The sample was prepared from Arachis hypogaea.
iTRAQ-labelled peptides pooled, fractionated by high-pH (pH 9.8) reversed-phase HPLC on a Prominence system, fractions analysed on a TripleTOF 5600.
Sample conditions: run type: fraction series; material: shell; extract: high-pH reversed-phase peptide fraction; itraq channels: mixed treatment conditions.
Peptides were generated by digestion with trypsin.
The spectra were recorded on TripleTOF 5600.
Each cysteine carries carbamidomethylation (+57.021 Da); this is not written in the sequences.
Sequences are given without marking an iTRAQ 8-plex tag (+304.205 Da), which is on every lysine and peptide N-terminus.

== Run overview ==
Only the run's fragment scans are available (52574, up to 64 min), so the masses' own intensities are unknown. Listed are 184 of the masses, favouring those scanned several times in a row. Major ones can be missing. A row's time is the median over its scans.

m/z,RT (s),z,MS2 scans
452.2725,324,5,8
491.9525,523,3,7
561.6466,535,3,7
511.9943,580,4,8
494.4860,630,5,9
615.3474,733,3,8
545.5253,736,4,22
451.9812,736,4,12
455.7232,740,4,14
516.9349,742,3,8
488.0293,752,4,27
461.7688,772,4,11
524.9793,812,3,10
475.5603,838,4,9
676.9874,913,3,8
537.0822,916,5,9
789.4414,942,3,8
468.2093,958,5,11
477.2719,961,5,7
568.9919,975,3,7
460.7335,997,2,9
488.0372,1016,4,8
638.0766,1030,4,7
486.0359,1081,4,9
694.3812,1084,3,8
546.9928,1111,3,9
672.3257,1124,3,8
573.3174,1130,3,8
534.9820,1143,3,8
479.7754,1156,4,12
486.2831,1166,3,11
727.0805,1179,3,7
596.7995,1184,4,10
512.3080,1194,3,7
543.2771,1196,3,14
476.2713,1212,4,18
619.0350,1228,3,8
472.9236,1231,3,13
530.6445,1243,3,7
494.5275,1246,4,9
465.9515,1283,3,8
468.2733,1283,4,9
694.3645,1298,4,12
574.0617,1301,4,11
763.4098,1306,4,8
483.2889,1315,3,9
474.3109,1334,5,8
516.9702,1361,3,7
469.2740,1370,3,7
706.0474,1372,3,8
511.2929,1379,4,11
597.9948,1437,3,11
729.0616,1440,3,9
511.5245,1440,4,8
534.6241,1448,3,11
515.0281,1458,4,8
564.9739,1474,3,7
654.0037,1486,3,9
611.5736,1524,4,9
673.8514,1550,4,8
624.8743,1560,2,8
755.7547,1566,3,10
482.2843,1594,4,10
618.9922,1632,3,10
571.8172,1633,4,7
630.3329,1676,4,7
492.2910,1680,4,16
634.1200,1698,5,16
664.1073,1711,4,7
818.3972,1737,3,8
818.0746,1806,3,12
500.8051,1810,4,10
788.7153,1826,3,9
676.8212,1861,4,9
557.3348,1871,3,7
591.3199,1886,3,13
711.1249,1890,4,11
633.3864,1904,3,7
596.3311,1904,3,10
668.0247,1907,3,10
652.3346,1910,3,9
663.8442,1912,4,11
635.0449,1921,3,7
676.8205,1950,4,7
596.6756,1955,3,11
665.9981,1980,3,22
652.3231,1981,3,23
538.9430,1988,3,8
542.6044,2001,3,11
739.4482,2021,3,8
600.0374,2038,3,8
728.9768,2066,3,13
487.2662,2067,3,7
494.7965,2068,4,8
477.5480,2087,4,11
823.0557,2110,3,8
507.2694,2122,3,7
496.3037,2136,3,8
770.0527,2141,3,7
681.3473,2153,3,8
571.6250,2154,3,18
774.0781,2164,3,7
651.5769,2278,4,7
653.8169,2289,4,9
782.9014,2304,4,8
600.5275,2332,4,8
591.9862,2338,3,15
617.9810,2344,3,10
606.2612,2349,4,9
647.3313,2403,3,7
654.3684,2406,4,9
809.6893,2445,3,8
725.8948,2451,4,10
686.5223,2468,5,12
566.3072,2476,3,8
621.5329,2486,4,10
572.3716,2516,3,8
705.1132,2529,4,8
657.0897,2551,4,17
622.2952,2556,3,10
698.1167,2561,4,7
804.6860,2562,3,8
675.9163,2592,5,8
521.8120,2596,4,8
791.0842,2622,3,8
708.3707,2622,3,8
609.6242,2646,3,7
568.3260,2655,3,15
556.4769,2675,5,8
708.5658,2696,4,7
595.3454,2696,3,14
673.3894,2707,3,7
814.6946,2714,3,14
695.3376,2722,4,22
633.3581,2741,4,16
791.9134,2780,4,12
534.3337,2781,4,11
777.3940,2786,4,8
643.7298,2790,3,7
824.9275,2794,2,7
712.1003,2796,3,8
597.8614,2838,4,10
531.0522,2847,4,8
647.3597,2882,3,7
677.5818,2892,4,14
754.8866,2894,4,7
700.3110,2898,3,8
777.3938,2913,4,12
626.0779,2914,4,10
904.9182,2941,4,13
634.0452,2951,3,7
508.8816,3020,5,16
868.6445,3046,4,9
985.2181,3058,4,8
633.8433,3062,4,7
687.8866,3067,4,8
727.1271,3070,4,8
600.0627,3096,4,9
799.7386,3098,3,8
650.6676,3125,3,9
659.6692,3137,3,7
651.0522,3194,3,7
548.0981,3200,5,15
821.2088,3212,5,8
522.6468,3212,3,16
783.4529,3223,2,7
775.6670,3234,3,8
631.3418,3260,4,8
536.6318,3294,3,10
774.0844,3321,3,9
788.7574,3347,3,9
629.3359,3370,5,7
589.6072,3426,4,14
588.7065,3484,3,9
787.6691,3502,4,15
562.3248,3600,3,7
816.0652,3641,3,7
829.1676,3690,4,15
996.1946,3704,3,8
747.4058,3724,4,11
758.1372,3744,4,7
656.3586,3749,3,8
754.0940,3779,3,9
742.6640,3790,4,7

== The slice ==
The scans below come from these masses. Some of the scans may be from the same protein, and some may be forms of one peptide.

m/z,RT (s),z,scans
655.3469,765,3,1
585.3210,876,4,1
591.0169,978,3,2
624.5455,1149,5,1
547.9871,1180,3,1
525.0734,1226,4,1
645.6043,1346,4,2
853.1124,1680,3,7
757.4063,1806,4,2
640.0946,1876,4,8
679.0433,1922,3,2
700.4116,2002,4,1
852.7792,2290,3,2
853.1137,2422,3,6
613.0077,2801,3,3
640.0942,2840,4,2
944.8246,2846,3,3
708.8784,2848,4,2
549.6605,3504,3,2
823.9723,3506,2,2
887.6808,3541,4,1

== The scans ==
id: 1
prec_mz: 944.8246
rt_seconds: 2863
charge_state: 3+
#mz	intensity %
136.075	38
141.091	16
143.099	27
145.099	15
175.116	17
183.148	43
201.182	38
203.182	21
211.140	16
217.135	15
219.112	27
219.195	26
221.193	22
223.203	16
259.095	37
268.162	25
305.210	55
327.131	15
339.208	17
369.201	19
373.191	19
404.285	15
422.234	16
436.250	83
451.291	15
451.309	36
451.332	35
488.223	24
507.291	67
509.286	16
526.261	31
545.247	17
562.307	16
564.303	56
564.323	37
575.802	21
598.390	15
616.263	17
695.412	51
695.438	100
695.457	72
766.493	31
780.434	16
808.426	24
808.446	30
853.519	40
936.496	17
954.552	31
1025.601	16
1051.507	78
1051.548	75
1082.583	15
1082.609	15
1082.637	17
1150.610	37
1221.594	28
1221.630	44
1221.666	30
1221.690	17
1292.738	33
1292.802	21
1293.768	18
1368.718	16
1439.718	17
Sequence: MAGPFQDVAFATPIGATSAPFK
Confidence: secure, 99%
Also possible: nothing close
Labelled peaks: {"305.210": "whole tag", "436.250": "b1", "507.291": "b2", "564.303": "b3", "598.390": "y2", "695.438": "y3", "780.434": "a5", "808.426": "b5", "853.519": "y5", "936.496": "b6", "954.552": "y6", "1025.601": "y7", "1051.507": "b7", "1082.609": "y8", "1221.630": "b9", "1292.738": "y10", "1368.718": "b10", "1439.718": "b11"}

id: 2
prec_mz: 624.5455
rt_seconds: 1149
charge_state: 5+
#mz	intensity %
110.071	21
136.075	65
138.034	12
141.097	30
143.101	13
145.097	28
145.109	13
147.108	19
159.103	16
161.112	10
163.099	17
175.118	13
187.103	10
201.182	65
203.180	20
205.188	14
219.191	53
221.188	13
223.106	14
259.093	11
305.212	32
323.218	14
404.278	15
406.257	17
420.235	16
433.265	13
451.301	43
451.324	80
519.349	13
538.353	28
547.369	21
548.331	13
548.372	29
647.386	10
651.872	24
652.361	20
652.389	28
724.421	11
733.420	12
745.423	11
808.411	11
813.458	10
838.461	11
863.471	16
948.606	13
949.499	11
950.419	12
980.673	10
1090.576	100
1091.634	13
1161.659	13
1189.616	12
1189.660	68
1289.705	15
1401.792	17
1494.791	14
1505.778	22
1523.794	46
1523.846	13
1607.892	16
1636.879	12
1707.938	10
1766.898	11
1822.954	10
Sequence: TLVDGDRVEFSIADNSDKPK
Confidence: secure, 99%
Also possible: nothing close
Labelled peaks: {"305.212": "whole tag", "406.257": "b1", "451.324": "y1", "519.349": "b2", "548.372": "y2", "733.420": "y8-NH3++", "980.673": "y3", "1289.705": "b9", "1505.778": "b11-H2O", "1523.794": "b11", "1636.879": "b12", "1707.938": "b13", "1822.954": "b14"}

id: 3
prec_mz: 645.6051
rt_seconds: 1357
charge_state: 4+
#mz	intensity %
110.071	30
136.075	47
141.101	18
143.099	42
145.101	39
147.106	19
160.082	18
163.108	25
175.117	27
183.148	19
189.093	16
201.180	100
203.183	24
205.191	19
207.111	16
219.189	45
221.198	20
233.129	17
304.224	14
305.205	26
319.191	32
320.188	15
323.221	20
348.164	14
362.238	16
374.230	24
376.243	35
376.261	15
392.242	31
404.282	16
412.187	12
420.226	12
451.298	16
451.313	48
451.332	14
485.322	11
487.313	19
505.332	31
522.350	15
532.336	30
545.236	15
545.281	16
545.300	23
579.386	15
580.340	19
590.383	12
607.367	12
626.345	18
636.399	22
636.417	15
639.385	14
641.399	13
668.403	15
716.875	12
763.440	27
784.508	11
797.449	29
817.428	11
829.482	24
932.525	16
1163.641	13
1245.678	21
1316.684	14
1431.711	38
Sequence: AVGHAGYEVGADVSGVVAGGAK
Confidence: probable, 90%
Also possible: nothing close
Labelled peaks: {"110.071": "imm(H)", "136.075": "imm(Y)", "376.243": "b1", "451.313": "y1", "505.332": "y2-NH3", "522.350": "y2", "532.336": "b3", "545.281": "b8++", "636.399": "y4", "797.449": "b6", "1245.678": "y11-H2O", "1316.684": "b11", "1431.711": "b12"}

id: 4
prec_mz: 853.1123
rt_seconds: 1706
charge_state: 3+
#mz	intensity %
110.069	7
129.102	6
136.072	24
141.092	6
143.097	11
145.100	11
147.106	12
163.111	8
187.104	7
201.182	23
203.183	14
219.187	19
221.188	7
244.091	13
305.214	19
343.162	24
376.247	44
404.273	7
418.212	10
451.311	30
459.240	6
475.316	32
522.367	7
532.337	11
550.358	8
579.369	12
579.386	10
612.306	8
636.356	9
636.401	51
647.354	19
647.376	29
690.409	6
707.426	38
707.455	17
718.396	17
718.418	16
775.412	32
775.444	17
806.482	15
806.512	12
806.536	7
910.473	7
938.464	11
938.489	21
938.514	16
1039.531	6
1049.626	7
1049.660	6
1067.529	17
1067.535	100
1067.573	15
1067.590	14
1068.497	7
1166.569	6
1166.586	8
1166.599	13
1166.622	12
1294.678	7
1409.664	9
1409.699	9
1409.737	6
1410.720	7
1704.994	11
Sequence: AVGN[Deamidated]AGYEVGADVSGVVAGGAK
Confidence: secure, 99%
Also possible: nothing close
Labelled peaks: {"244.091": "GN[Deamidated]A internal", "305.214": "whole tag", "343.162": "VGN[Deamidated]A internal", "376.247": "b1", "451.311": "y1", "475.316": "b2", "532.337": "b3", "579.369": "y3", "636.401": "y4", "647.376": "b4", "690.409": "y5-NH3", "707.426": "y5", "718.396": "b5", "775.412": "b6", "806.512": "y6", "938.489": "b7", "1039.531": "a8", "1049.626": "y9", "1067.529": "b8", "1166.599": "b9", "1294.678": "b11", "1409.699": "b12"}

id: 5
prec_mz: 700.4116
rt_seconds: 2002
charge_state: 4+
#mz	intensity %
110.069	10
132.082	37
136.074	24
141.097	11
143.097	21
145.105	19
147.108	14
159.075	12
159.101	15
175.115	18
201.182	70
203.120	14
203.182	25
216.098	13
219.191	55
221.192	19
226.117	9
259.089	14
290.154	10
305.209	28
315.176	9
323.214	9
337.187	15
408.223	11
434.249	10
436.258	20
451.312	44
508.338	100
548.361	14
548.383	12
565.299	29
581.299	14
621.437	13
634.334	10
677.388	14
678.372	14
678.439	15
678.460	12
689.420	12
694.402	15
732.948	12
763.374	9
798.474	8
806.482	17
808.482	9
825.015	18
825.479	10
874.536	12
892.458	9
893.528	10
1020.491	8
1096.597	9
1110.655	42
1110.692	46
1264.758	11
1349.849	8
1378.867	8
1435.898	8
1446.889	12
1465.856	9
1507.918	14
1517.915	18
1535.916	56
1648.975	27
Sequence: MEIKPGLSALVTGGASGIGK
Confidence: secure, 99%
Also possible: nothing close
Labelled peaks: {"216.098": "TGG internal", "436.258": "b1", "451.312": "y1", "508.338": "y2", "565.299": "b2", "678.372": "b3", "678.439": "y4", "689.420": "b7++", "732.948": "b8++", "825.015": "b10++", "874.536": "b11++", "893.528": "y7", "1110.692": "b4", "1264.758": "b6", "1507.918": "a9", "1517.915": "b9-H2O", "1535.916": "b9", "1648.975": "b10"}

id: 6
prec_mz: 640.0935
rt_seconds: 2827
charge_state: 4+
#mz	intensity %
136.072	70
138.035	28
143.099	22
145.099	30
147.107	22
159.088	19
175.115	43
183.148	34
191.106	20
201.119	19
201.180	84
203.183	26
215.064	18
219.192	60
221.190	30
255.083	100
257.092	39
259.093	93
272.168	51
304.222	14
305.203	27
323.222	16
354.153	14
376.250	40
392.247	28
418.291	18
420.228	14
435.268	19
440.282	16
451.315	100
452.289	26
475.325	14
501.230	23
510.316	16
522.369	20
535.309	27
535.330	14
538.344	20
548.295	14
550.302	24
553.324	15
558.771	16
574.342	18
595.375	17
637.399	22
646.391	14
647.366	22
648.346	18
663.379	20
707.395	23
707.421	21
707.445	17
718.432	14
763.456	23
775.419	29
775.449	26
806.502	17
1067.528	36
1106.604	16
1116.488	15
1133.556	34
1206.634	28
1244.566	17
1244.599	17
Same neutral mass as scan 4, in a different charge state, but 19 min later. Recurring here: that scan's b1, b2, b4, b6, b8, y1 and y6.
Sequence: AVGN[Deamidated]AGYEVGADVSGVVAGGAK
Confidence: probable, 85%
Also possible: nothing close
Labelled peaks: {"376.250": "b1", "451.315": "y1", "475.325": "b2", "647.366": "b4", "707.445": "y5", "775.419": "b6", "806.502": "y6", "1067.528": "b8"}

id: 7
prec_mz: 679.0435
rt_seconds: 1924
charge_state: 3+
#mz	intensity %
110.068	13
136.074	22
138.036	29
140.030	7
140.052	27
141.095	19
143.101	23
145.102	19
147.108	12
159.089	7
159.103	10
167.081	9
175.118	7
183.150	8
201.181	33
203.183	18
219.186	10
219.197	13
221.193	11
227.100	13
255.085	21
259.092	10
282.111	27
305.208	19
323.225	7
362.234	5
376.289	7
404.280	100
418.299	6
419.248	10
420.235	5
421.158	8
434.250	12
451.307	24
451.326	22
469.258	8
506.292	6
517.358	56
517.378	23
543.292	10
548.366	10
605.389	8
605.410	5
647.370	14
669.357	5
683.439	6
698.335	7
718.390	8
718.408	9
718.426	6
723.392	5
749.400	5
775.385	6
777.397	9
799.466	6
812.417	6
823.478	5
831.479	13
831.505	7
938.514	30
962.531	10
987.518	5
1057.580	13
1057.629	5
Sequence: GGLDALMEPELGPK
Confidence: probable, 90%
Also possible: nothing close
Labelled peaks: {"362.234": "b1", "419.248": "b2", "451.326": "y1", "548.366": "y2", "605.389": "y3", "647.370": "b4", "718.408": "b5", "831.479": "b6", "962.531": "b7"}

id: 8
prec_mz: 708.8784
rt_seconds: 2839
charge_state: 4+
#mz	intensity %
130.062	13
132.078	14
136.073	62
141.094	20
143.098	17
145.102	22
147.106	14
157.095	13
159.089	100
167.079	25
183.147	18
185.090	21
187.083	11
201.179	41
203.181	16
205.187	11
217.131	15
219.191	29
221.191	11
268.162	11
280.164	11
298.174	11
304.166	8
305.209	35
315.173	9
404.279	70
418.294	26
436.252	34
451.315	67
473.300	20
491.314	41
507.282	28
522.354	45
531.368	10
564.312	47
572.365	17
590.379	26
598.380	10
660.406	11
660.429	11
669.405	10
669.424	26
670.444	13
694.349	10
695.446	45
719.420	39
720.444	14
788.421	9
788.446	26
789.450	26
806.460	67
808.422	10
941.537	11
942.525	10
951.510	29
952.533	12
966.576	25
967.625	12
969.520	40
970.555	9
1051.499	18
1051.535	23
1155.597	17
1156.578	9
The same neutral mass as scan 1, at another charge and at about the same time. Shared peaks include that scan's b1, b2, b3, b5, y2 and y3.
Sequence: MAGPFQDVAFATPIGATSAPFK
Confidence: probable, 90%
Also possible: nothing close
Labelled peaks: {"436.252": "b1", "451.315": "y1", "507.282": "b2", "564.312": "b3", "598.380": "y2", "695.446": "y3", "806.460": "y13++", "808.422": "b5", "1051.535": "b7"}
Probable co-eluting peptide: VSVESYWPSLFAK, charge 3, m/z 707.72; its peaks: b2 491.314, y2 522.354, b3 590.379, y3 669.424, b4 719.420, b6 969.520, b7 1155.597

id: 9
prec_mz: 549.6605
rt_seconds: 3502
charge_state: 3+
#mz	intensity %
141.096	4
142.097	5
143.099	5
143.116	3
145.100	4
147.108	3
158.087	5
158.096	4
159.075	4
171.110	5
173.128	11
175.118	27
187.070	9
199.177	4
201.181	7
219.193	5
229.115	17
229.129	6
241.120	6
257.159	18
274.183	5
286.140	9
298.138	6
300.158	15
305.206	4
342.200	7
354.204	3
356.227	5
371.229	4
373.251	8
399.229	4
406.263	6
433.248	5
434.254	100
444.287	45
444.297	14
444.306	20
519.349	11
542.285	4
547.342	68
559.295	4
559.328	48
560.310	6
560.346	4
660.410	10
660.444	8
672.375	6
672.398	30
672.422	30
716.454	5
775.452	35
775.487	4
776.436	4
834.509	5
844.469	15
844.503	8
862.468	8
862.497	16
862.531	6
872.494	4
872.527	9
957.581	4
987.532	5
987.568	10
Sequence: ELLDSILDAVVR
Confidence: secure, 99%
Also possible: nothing close
Labelled peaks: {"143.116": "AV-CO internal", "159.075": "DA-CO internal", "171.110": "AV internal", "175.118": "y1", "187.070": "DA internal", "229.115": "LD internal", "257.159": "y2-NH3", "274.183": "y2", "286.140": "DAV internal", "342.200": "LLD internal", "356.227": "y3-NH3", "373.251": "y3", "406.263": "a1", "434.254": "b1", "444.297": "y4", "519.349": "a2", "542.285": "y5-NH3", "547.342": "b2", "559.328": "y5", "660.410": "b3", "672.398": "y6", "775.452": "b4", "844.469": "b5-H2O", "862.468": "b5", "872.527": "y8", "987.532": "y9"}

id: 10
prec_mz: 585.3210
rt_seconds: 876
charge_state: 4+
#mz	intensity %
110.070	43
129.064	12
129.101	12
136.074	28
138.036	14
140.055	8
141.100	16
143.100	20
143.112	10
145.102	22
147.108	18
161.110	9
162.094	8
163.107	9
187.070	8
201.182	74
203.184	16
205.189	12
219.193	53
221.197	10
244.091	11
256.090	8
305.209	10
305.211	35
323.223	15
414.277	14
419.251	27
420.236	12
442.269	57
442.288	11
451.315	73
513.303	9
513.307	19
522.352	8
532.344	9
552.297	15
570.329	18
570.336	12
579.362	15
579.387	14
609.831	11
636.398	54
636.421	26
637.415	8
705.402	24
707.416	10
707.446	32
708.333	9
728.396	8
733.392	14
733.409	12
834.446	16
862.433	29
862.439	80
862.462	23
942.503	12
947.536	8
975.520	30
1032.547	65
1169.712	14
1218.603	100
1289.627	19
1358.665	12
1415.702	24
Sequence: HAGYELGADASGVVAGGAK
Confidence: secure, 99%
Also possible: nothing close
Labelled peaks: {"110.070": "imm(H)", "136.074": "imm(Y)", "187.070": "AD internal", "244.091": "GAD internal", "305.211": "whole tag", "414.277": "a1", "442.269": "b1", "451.315": "y1", "513.307": "b2", "522.352": "y2", "552.297": "b8++", "570.329": "b3", "579.387": "y3", "609.831": "y11-NH3++", "636.398": "y4", "705.402": "a4", "707.446": "y5", "708.333": "b12-H2O++", "733.392": "b4", "862.439": "b5", "975.520": "b6", "1032.547": "b7", "1218.603": "b9", "1289.627": "b10", "1358.665": "b11-H2O", "1415.702": "b12-H2O"}

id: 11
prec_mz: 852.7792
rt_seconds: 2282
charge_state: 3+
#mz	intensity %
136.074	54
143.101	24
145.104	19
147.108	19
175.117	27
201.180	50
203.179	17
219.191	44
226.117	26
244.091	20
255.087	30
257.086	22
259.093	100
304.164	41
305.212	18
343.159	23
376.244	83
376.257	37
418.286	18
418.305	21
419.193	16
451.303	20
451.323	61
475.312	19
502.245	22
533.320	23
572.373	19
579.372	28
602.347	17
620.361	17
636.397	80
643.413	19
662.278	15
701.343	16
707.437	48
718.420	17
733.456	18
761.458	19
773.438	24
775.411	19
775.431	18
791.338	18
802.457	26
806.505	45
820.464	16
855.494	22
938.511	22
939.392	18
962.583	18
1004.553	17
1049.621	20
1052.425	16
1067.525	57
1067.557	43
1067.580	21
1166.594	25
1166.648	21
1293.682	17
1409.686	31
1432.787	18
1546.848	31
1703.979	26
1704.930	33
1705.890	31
Against scan 4, this peptide measures about 1.00 Da lighter. Recurring here: scan 4's b1, b2, y1, y3, y4, y5, y6 and y9. Shifted by that mass: scan 4's b11 to 1293.682.
Sequence: AVGNAGYEVGADVSGVVAGGAK
Confidence: probable, 90%
Also possible: nothing close
Labelled peaks: {"136.074": "imm(Y)", "244.091": "GAD internal", "305.212": "whole tag", "343.159": "VGAD internal", "376.244": "b1", "451.323": "y1", "475.312": "b2", "579.372": "y3", "636.397": "y4", "707.437": "y5", "806.505": "y6", "962.583": "y8", "1049.621": "y9", "1293.682": "b11"}

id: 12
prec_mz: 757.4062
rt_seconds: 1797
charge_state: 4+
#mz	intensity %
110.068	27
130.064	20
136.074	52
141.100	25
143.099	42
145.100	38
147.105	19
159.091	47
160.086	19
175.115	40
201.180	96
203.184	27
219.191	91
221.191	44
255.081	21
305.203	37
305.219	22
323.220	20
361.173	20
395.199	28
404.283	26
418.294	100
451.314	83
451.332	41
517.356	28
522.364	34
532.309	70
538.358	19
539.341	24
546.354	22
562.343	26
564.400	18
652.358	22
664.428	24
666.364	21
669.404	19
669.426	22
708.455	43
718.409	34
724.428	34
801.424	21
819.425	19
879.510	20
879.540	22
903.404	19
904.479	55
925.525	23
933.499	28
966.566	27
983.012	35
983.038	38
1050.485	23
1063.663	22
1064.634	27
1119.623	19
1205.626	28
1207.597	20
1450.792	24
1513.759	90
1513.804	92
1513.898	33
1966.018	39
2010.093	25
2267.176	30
Sequence: LQDGWLENGDKVPPAEFAK
Confidence: secure, 99%
Also possible: nothing close
Labelled peaks: {"159.091": "imm(W)", "418.294": "b1", "451.314": "y1", "522.364": "y2", "532.309": "y7++", "546.354": "b2", "669.426": "y3", "718.409": "b4", "904.479": "b5", "966.566": "y6", "2010.093": "y13"}

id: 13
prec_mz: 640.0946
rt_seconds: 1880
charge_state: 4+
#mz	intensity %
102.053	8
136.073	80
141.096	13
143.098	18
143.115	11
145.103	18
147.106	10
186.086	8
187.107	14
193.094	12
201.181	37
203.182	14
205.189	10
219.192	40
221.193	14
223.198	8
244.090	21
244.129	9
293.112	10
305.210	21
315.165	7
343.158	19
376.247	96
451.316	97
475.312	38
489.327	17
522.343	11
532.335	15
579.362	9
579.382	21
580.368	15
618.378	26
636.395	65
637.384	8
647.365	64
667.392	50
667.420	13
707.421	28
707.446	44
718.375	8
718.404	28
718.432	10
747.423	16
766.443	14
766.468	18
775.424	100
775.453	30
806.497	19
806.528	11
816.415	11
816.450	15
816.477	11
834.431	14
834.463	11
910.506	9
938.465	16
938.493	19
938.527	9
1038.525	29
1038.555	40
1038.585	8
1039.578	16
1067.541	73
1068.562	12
Same precursor as scan 6, but 16 min earlier. Shared peaks include that scan's b1, b4, b6, b8, y1, y5 and y6.
Sequence: AVGN[Deamidated]AGYEVGADVSGVVAGGAK
Confidence: secure, 99%
Also possible: nothing close
Labelled peaks: {"136.073": "imm(Y)", "186.086": "AGG internal", "187.107": "VS internal", "244.090": "GN[Deamidated]A internal", "244.129": "VSG internal", "293.112": "YE internal", "305.210": "whole tag", "343.158": "VGN[Deamidated]A internal", "376.247": "b1", "451.316": "y1", "475.312": "b2", "532.335": "b3", "579.382": "y3", "636.395": "y4", "647.365": "b4", "707.446": "y5", "718.404": "b5", "775.424": "b6", "806.497": "y6", "938.493": "b7", "1067.541": "b8"}

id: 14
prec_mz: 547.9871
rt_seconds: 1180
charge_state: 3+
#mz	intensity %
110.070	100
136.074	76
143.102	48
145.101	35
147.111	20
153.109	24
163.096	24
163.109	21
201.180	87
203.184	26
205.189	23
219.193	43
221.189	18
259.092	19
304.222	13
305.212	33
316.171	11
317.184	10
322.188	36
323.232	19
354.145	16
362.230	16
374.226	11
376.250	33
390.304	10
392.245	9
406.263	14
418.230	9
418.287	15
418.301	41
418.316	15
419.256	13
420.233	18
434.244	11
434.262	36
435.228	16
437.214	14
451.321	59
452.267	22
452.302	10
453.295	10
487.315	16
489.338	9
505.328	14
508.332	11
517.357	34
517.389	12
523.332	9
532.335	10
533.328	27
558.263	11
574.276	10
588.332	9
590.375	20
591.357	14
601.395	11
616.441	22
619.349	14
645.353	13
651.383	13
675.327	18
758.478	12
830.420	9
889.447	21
Sequence: IVVHTLTHDFR
Confidence: secure, 99%
Also possible: nothing close
Labelled peaks: {"110.070": "imm(H)", "305.212": "whole tag", "322.188": "y2", "390.304": "a1", "418.301": "b1", "437.214": "y3", "517.357": "b2", "574.276": "y4", "616.441": "b3", "675.327": "y5", "889.447": "y7"}

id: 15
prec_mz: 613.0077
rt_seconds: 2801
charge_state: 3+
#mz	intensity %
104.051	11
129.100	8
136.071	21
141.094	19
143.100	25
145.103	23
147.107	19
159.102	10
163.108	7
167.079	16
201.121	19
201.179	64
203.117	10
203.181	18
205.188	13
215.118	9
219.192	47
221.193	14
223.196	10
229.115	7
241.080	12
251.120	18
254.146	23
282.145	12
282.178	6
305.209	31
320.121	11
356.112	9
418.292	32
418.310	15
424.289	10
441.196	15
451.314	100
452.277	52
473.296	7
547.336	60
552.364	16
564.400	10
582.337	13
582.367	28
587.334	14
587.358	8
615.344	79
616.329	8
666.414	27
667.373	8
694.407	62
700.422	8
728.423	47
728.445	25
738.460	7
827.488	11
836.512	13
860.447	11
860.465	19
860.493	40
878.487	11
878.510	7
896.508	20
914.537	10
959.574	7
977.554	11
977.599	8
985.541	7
Sequence: LEFPSVMFMK
Confidence: secure, 99%
Also possible: nothing close
Labelled peaks: {"104.051": "imm(M)", "305.209": "whole tag", "418.292": "b1", "451.314": "y1", "547.336": "b2", "582.367": "y2", "666.414": "a3", "694.407": "b3", "860.465": "y4", "860.493": "b5-H2O", "878.487": "b5", "977.554": "b6"}

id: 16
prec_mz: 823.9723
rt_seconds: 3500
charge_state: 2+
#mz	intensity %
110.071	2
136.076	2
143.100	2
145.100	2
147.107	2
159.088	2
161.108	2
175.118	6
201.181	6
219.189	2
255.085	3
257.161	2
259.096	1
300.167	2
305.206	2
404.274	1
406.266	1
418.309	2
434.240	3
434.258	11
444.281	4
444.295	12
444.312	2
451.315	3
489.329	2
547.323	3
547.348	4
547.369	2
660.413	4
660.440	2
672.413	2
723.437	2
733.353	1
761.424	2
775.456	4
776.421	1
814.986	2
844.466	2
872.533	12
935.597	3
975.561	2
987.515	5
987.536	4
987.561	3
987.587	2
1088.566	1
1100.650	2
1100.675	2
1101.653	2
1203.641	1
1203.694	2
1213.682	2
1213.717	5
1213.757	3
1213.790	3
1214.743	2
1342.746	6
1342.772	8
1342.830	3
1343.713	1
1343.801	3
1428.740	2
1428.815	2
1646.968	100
Same neutral mass as scan 9, in a different charge state and at about the same time. The peaks in common include scan 9's b2, b3, b4, y1, y4, y6, y8 and y9.
Sequence: ELLDSILDAVVR
Confidence: secure, 99%
Also possible: nothing close
Labelled peaks: {"175.118": "y1", "257.161": "y2-NH3", "406.266": "a1", "434.258": "b1", "444.295": "y4", "547.348": "b2", "660.413": "b3", "672.413": "y6", "775.456": "b4", "814.986": "p-H2O++", "844.466": "b5-H2O", "872.533": "y8", "975.561": "b6", "987.536": "y9", "1100.650": "y10", "1203.694": "b8", "1213.717": "y11", "1646.968": "p"}

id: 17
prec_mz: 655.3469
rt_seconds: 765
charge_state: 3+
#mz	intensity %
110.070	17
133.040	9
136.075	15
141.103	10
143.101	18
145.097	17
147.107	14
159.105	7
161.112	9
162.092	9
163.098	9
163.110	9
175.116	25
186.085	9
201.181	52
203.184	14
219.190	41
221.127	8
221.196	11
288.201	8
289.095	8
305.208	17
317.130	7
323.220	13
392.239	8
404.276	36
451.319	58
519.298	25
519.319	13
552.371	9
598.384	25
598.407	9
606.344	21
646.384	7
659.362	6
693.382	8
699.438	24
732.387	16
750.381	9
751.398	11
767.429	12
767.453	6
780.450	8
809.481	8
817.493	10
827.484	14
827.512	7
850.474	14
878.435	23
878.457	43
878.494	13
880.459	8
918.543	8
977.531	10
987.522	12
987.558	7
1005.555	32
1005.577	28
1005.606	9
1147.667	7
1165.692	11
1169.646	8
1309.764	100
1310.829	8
Sequence: VDSSGQVCGATFK
Confidence: secure, 99%
Also possible: nothing close
Labelled peaks: {"289.095": "CGA internal", "317.130": "VCG internal", "404.276": "b1", "451.319": "y1", "519.298": "b2", "598.384": "y2", "606.344": "b3", "693.382": "b4", "699.438": "y3", "732.387": "b5-H2O", "750.381": "b5", "809.481": "y5-H2O", "827.484": "y5", "878.457": "b6", "977.531": "b7", "987.522": "y6"}

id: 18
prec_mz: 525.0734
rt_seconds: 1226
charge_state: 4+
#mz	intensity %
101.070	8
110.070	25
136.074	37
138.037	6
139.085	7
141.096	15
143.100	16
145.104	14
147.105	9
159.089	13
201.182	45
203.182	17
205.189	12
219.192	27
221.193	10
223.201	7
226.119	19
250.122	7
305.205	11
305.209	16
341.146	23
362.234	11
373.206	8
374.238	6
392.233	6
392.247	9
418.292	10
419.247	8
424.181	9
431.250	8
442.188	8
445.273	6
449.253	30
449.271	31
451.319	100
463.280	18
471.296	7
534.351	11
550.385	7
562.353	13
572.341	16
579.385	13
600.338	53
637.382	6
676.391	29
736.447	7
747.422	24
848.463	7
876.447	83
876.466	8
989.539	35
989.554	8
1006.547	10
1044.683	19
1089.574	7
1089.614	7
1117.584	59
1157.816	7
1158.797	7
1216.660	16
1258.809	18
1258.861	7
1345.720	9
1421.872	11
Sequence: SGINYTIIRPGGLK
Confidence: secure, 99%
Also possible: nothing close
Labelled peaks: {"136.074": "imm(Y)", "392.247": "b1", "431.250": "b2-H2O", "449.271": "b2", "451.319": "y1", "534.351": "a3", "562.353": "b3", "579.385": "y8++", "676.391": "b4", "1044.683": "y7", "1258.809": "y9", "1421.872": "y10"}
Probable co-eluting peptide: GTHFEIQVQPQDTVADVK, charge 5, m/z 524.89; its peaks: b2 463.280, y2 550.385, b3 600.338, y4 736.447, b5 876.447, b6 989.539, b8 1216.660

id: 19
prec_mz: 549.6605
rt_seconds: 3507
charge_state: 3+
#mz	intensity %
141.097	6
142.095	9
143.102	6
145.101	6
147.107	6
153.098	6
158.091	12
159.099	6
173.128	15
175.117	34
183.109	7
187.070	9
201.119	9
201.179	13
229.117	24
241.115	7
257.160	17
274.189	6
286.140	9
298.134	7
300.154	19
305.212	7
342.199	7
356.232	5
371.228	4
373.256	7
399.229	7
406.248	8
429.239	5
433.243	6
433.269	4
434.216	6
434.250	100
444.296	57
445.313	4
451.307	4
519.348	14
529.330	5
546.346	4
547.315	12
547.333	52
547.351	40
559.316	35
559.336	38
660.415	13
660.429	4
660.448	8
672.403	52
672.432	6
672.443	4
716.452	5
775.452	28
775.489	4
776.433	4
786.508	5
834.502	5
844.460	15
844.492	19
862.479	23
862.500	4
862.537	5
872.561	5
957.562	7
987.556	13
Same precursor as scan 9 and at about the same time. Shared peaks include that scan's b4, b5, y1, y2, y3, y4, y5 and y6.
Sequence: ELLDSILDAVVR
Confidence: secure, 99%
Also possible: nothing close
Labelled peaks: {"158.091": "y1-NH3", "175.117": "y1", "187.070": "DA internal", "229.117": "LD internal", "257.160": "y2-NH3", "274.189": "y2", "286.140": "DAV internal", "300.154": "LDA internal", "305.212": "whole tag", "342.199": "LLD internal", "356.232": "y3-NH3", "373.256": "y3", "434.250": "b1", "444.296": "y4", "519.348": "a2", "529.330": "b2-H2O", "547.333": "b2", "559.316": "y5", "660.429": "b3", "672.403": "y6", "775.452": "b4", "844.460": "b5-H2O", "862.479": "b5", "957.562": "b6-H2O", "987.556": "y9"}

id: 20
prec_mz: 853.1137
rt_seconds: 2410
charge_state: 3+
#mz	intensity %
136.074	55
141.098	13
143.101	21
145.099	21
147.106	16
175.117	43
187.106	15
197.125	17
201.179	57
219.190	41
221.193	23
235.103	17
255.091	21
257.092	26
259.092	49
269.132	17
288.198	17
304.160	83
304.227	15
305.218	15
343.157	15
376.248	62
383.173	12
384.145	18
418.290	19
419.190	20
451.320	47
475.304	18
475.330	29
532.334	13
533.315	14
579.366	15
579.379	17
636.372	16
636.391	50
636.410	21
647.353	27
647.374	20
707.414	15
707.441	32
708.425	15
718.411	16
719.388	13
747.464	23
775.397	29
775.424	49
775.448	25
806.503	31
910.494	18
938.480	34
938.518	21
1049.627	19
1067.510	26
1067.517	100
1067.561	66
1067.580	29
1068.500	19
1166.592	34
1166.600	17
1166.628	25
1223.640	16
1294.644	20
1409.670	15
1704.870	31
The same precursor as scan 4, but 12 min later. Recurring here: scan 4's b9, b12, y1, y3, y4, y5, y6 and y9.
Sequence: AVGN[Deamidated]AGYEVGADVSGVVAGGAK
Confidence: probable, 95%
Also possible: nothing close
Labelled peaks: {"136.074": "imm(Y)", "376.248": "b1", "451.320": "y1", "532.334": "b3", "579.379": "y3", "636.391": "y4", "647.374": "b4", "707.441": "y5", "718.411": "b5", "775.424": "b6", "806.503": "y6", "910.494": "a7", "938.480": "b7", "1049.627": "y9", "1067.517": "b8", "1166.600": "b9", "1223.640": "b10", "1294.644": "b11", "1409.670": "b12"}

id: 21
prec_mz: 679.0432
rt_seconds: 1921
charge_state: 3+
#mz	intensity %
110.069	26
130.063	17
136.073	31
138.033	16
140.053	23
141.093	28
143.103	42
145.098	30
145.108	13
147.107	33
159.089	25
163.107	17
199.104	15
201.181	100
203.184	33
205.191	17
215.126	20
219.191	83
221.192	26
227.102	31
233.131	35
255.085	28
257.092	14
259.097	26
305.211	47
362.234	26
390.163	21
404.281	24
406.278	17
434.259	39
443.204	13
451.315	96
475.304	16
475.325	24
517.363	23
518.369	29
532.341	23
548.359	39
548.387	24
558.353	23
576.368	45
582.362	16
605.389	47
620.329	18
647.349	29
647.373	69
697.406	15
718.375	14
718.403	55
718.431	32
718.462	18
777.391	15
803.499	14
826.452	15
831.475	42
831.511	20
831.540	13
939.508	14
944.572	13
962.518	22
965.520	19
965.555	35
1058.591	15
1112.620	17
The same precursor as scan 7 and at about the same time. The peaks in common include that scan's b1, b4, b5, b6, b7, y1 and y3.
Sequence: GGLDALMEPELGPK
Confidence: secure, 99%
Also possible: nothing close
Labelled peaks: {"305.211": "whole tag", "362.234": "b1", "451.315": "y1", "532.341": "b3", "605.389": "y3", "647.373": "b4", "718.403": "b5", "718.462": "y4", "831.475": "b6", "944.572": "y6", "962.518": "b7"}

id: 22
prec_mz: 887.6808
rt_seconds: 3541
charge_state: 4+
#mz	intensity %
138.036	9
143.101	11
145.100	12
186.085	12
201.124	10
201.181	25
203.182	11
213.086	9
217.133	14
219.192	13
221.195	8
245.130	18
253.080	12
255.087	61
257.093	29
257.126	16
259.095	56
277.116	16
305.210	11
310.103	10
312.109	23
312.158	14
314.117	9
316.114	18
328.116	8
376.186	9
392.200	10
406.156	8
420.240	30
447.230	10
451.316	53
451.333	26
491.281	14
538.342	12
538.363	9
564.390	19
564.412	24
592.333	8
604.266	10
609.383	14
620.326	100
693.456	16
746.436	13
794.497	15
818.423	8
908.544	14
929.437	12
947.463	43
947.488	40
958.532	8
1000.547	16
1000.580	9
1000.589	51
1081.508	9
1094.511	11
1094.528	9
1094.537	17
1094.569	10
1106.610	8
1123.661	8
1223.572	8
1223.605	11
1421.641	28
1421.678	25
Sequence: DAEPTEFEESVGQALFDLENTNQDLK
Confidence: probable, 90%
Also possible: nothing close
Labelled peaks: {"257.126": "GQA internal", "305.210": "whole tag", "376.186": "LFD internal", "420.240": "b1", "451.316": "y1", "491.281": "b2", "564.412": "y2", "592.333": "a3", "620.326": "b3", "818.423": "b5", "929.437": "b6-H2O", "947.463": "b6", "1094.528": "b7", "1223.572": "b8", "1421.641": "b10-H2O"}

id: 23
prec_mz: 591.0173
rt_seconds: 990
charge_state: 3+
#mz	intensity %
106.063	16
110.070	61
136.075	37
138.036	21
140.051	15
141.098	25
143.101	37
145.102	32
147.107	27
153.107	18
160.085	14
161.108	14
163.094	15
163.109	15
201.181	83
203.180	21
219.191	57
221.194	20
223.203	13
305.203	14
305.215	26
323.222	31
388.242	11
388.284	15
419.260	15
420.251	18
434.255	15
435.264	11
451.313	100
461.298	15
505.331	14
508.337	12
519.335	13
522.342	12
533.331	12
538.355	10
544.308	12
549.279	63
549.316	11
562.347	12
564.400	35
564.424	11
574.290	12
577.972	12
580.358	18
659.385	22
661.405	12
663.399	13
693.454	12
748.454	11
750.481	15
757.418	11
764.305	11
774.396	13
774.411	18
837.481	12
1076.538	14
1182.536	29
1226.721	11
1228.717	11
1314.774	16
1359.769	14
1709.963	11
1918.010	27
Sequence: TVSASAADSIIK
Confidence: uncertain, 60%
Also possible: nothing close
Labelled peaks: {"305.215": "whole tag", "451.313": "y1", "505.331": "b2", "564.400": "y2", "663.399": "b4", "1076.538": "b9-H2O"}

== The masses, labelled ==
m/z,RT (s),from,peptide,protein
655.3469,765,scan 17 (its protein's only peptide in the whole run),VDSSGQVCGATFK,Stem-specific protein (A0A444XX06) (rests on one peptide)
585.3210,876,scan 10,HAGYELGADASGVVAGGAK,Uncharacterized protein (A0A6B9VBK0)
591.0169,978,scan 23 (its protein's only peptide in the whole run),TVSASAADSIIK (uncertain),"Lunapark zinc ribbon domain-containing protein (A0A444YUP8), if the peptide is right (rests on one peptide)"
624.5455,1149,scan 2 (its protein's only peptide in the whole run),TLVDGDRVEFSIADNSDKPK,Uncharacterized protein (A0A444WUJ2) (rests on one peptide)
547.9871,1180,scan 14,IVVHTLTHDFR,Enoyl reductase (ER) domain-containing protein (A0A444X3N3)
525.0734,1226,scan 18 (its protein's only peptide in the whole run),SGINYTIIRPGGLK,NAD(P)-binding domain-containing protein (A0A445DML9) (rests on one peptide)
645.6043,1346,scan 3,AVGHAGYEVGADVSGVVAGGAK,Uncharacterized protein (A0A6B9VBK0)
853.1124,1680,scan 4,AVGN[Deamidated]AGYEVGADVSGVVAGGAK,Uncharacterized protein (A0A6B9VBK0)
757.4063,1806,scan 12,LQDGWLENGDKVPPAEFAK,Peptidyl-prolyl cis-trans isomerase (A0A0A6ZDY1)
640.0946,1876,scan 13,AVGN[Deamidated]AGYEVGADVSGVVAGGAK,Uncharacterized protein (A0A6B9VBK0)
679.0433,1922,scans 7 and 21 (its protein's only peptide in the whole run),GGLDALMEPELGPK,Methyltransferase type 11 domain-containing protein (A0A444ZRW1) (rests on one peptide)
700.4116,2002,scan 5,MEIKPGLSALVTGGASGIGK,Enoyl reductase (ER) domain-containing protein (A0A444X3N3)
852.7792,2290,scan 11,AVGNAGYEVGADVSGVVAGGAK,Uncharacterized protein (A0A6B9VBK0)
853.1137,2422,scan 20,AVGN[Deamidated]AGYEVGADVSGVVAGGAK,Uncharacterized protein (A0A6B9VBK0)
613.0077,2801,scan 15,LEFPSVMFMK,Enoyl reductase (ER) domain-containing protein (A0A444X3N3)
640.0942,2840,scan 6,AVGN[Deamidated]AGYEVGADVSGVVAGGAK,Uncharacterized protein (A0A6B9VBK0)
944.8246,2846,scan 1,MAGPFQDVAFATPIGATSAPFK,Peptidyl-prolyl cis-trans isomerase (A0A0A6ZDY1)
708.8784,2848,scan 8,MAGPFQDVAFATPIGATSAPFK,Peptidyl-prolyl cis-trans isomerase (A0A0A6ZDY1)
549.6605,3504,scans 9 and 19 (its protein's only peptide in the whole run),ELLDSILDAVVR,Exocyst complex component Sec8 (A0A444XSD6) (rests on one peptide)
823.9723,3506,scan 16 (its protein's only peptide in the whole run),ELLDSILDAVVR,Exocyst complex component Sec8 (A0A444XSD6) (rests on one peptide)
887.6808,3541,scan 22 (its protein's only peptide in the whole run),DAEPTEFEESVGQALFDLENTNQDLK,40S ribosomal protein S7 (A0A445A2S0) (rests on one peptide)

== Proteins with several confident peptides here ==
- Scans 1, 8 and 12: 2 peptides of Peptidyl-prolyl cis-trans isomerase (Ahy_B03g068852, A0A0A6ZDY1). These scans cover residues 66-84 and 109-130 of its 145 residues.
- Scans 3, 4, 6, 10, 11, 13 and 20: 3 peptides of Uncharacterized protein (DS421_19g665770, A0A6B9VBK0). These scans cover residues 47-87 and 110-131 of its 155 residues.
- Scans 5, 14 and 15: 3 peptides of Enoyl reductase (ER) domain-containing protein (Ahy_B10g103403, A0A444X3N3). These scans cover residues 32-51, 92-101 and 325-335 of its 668 residues.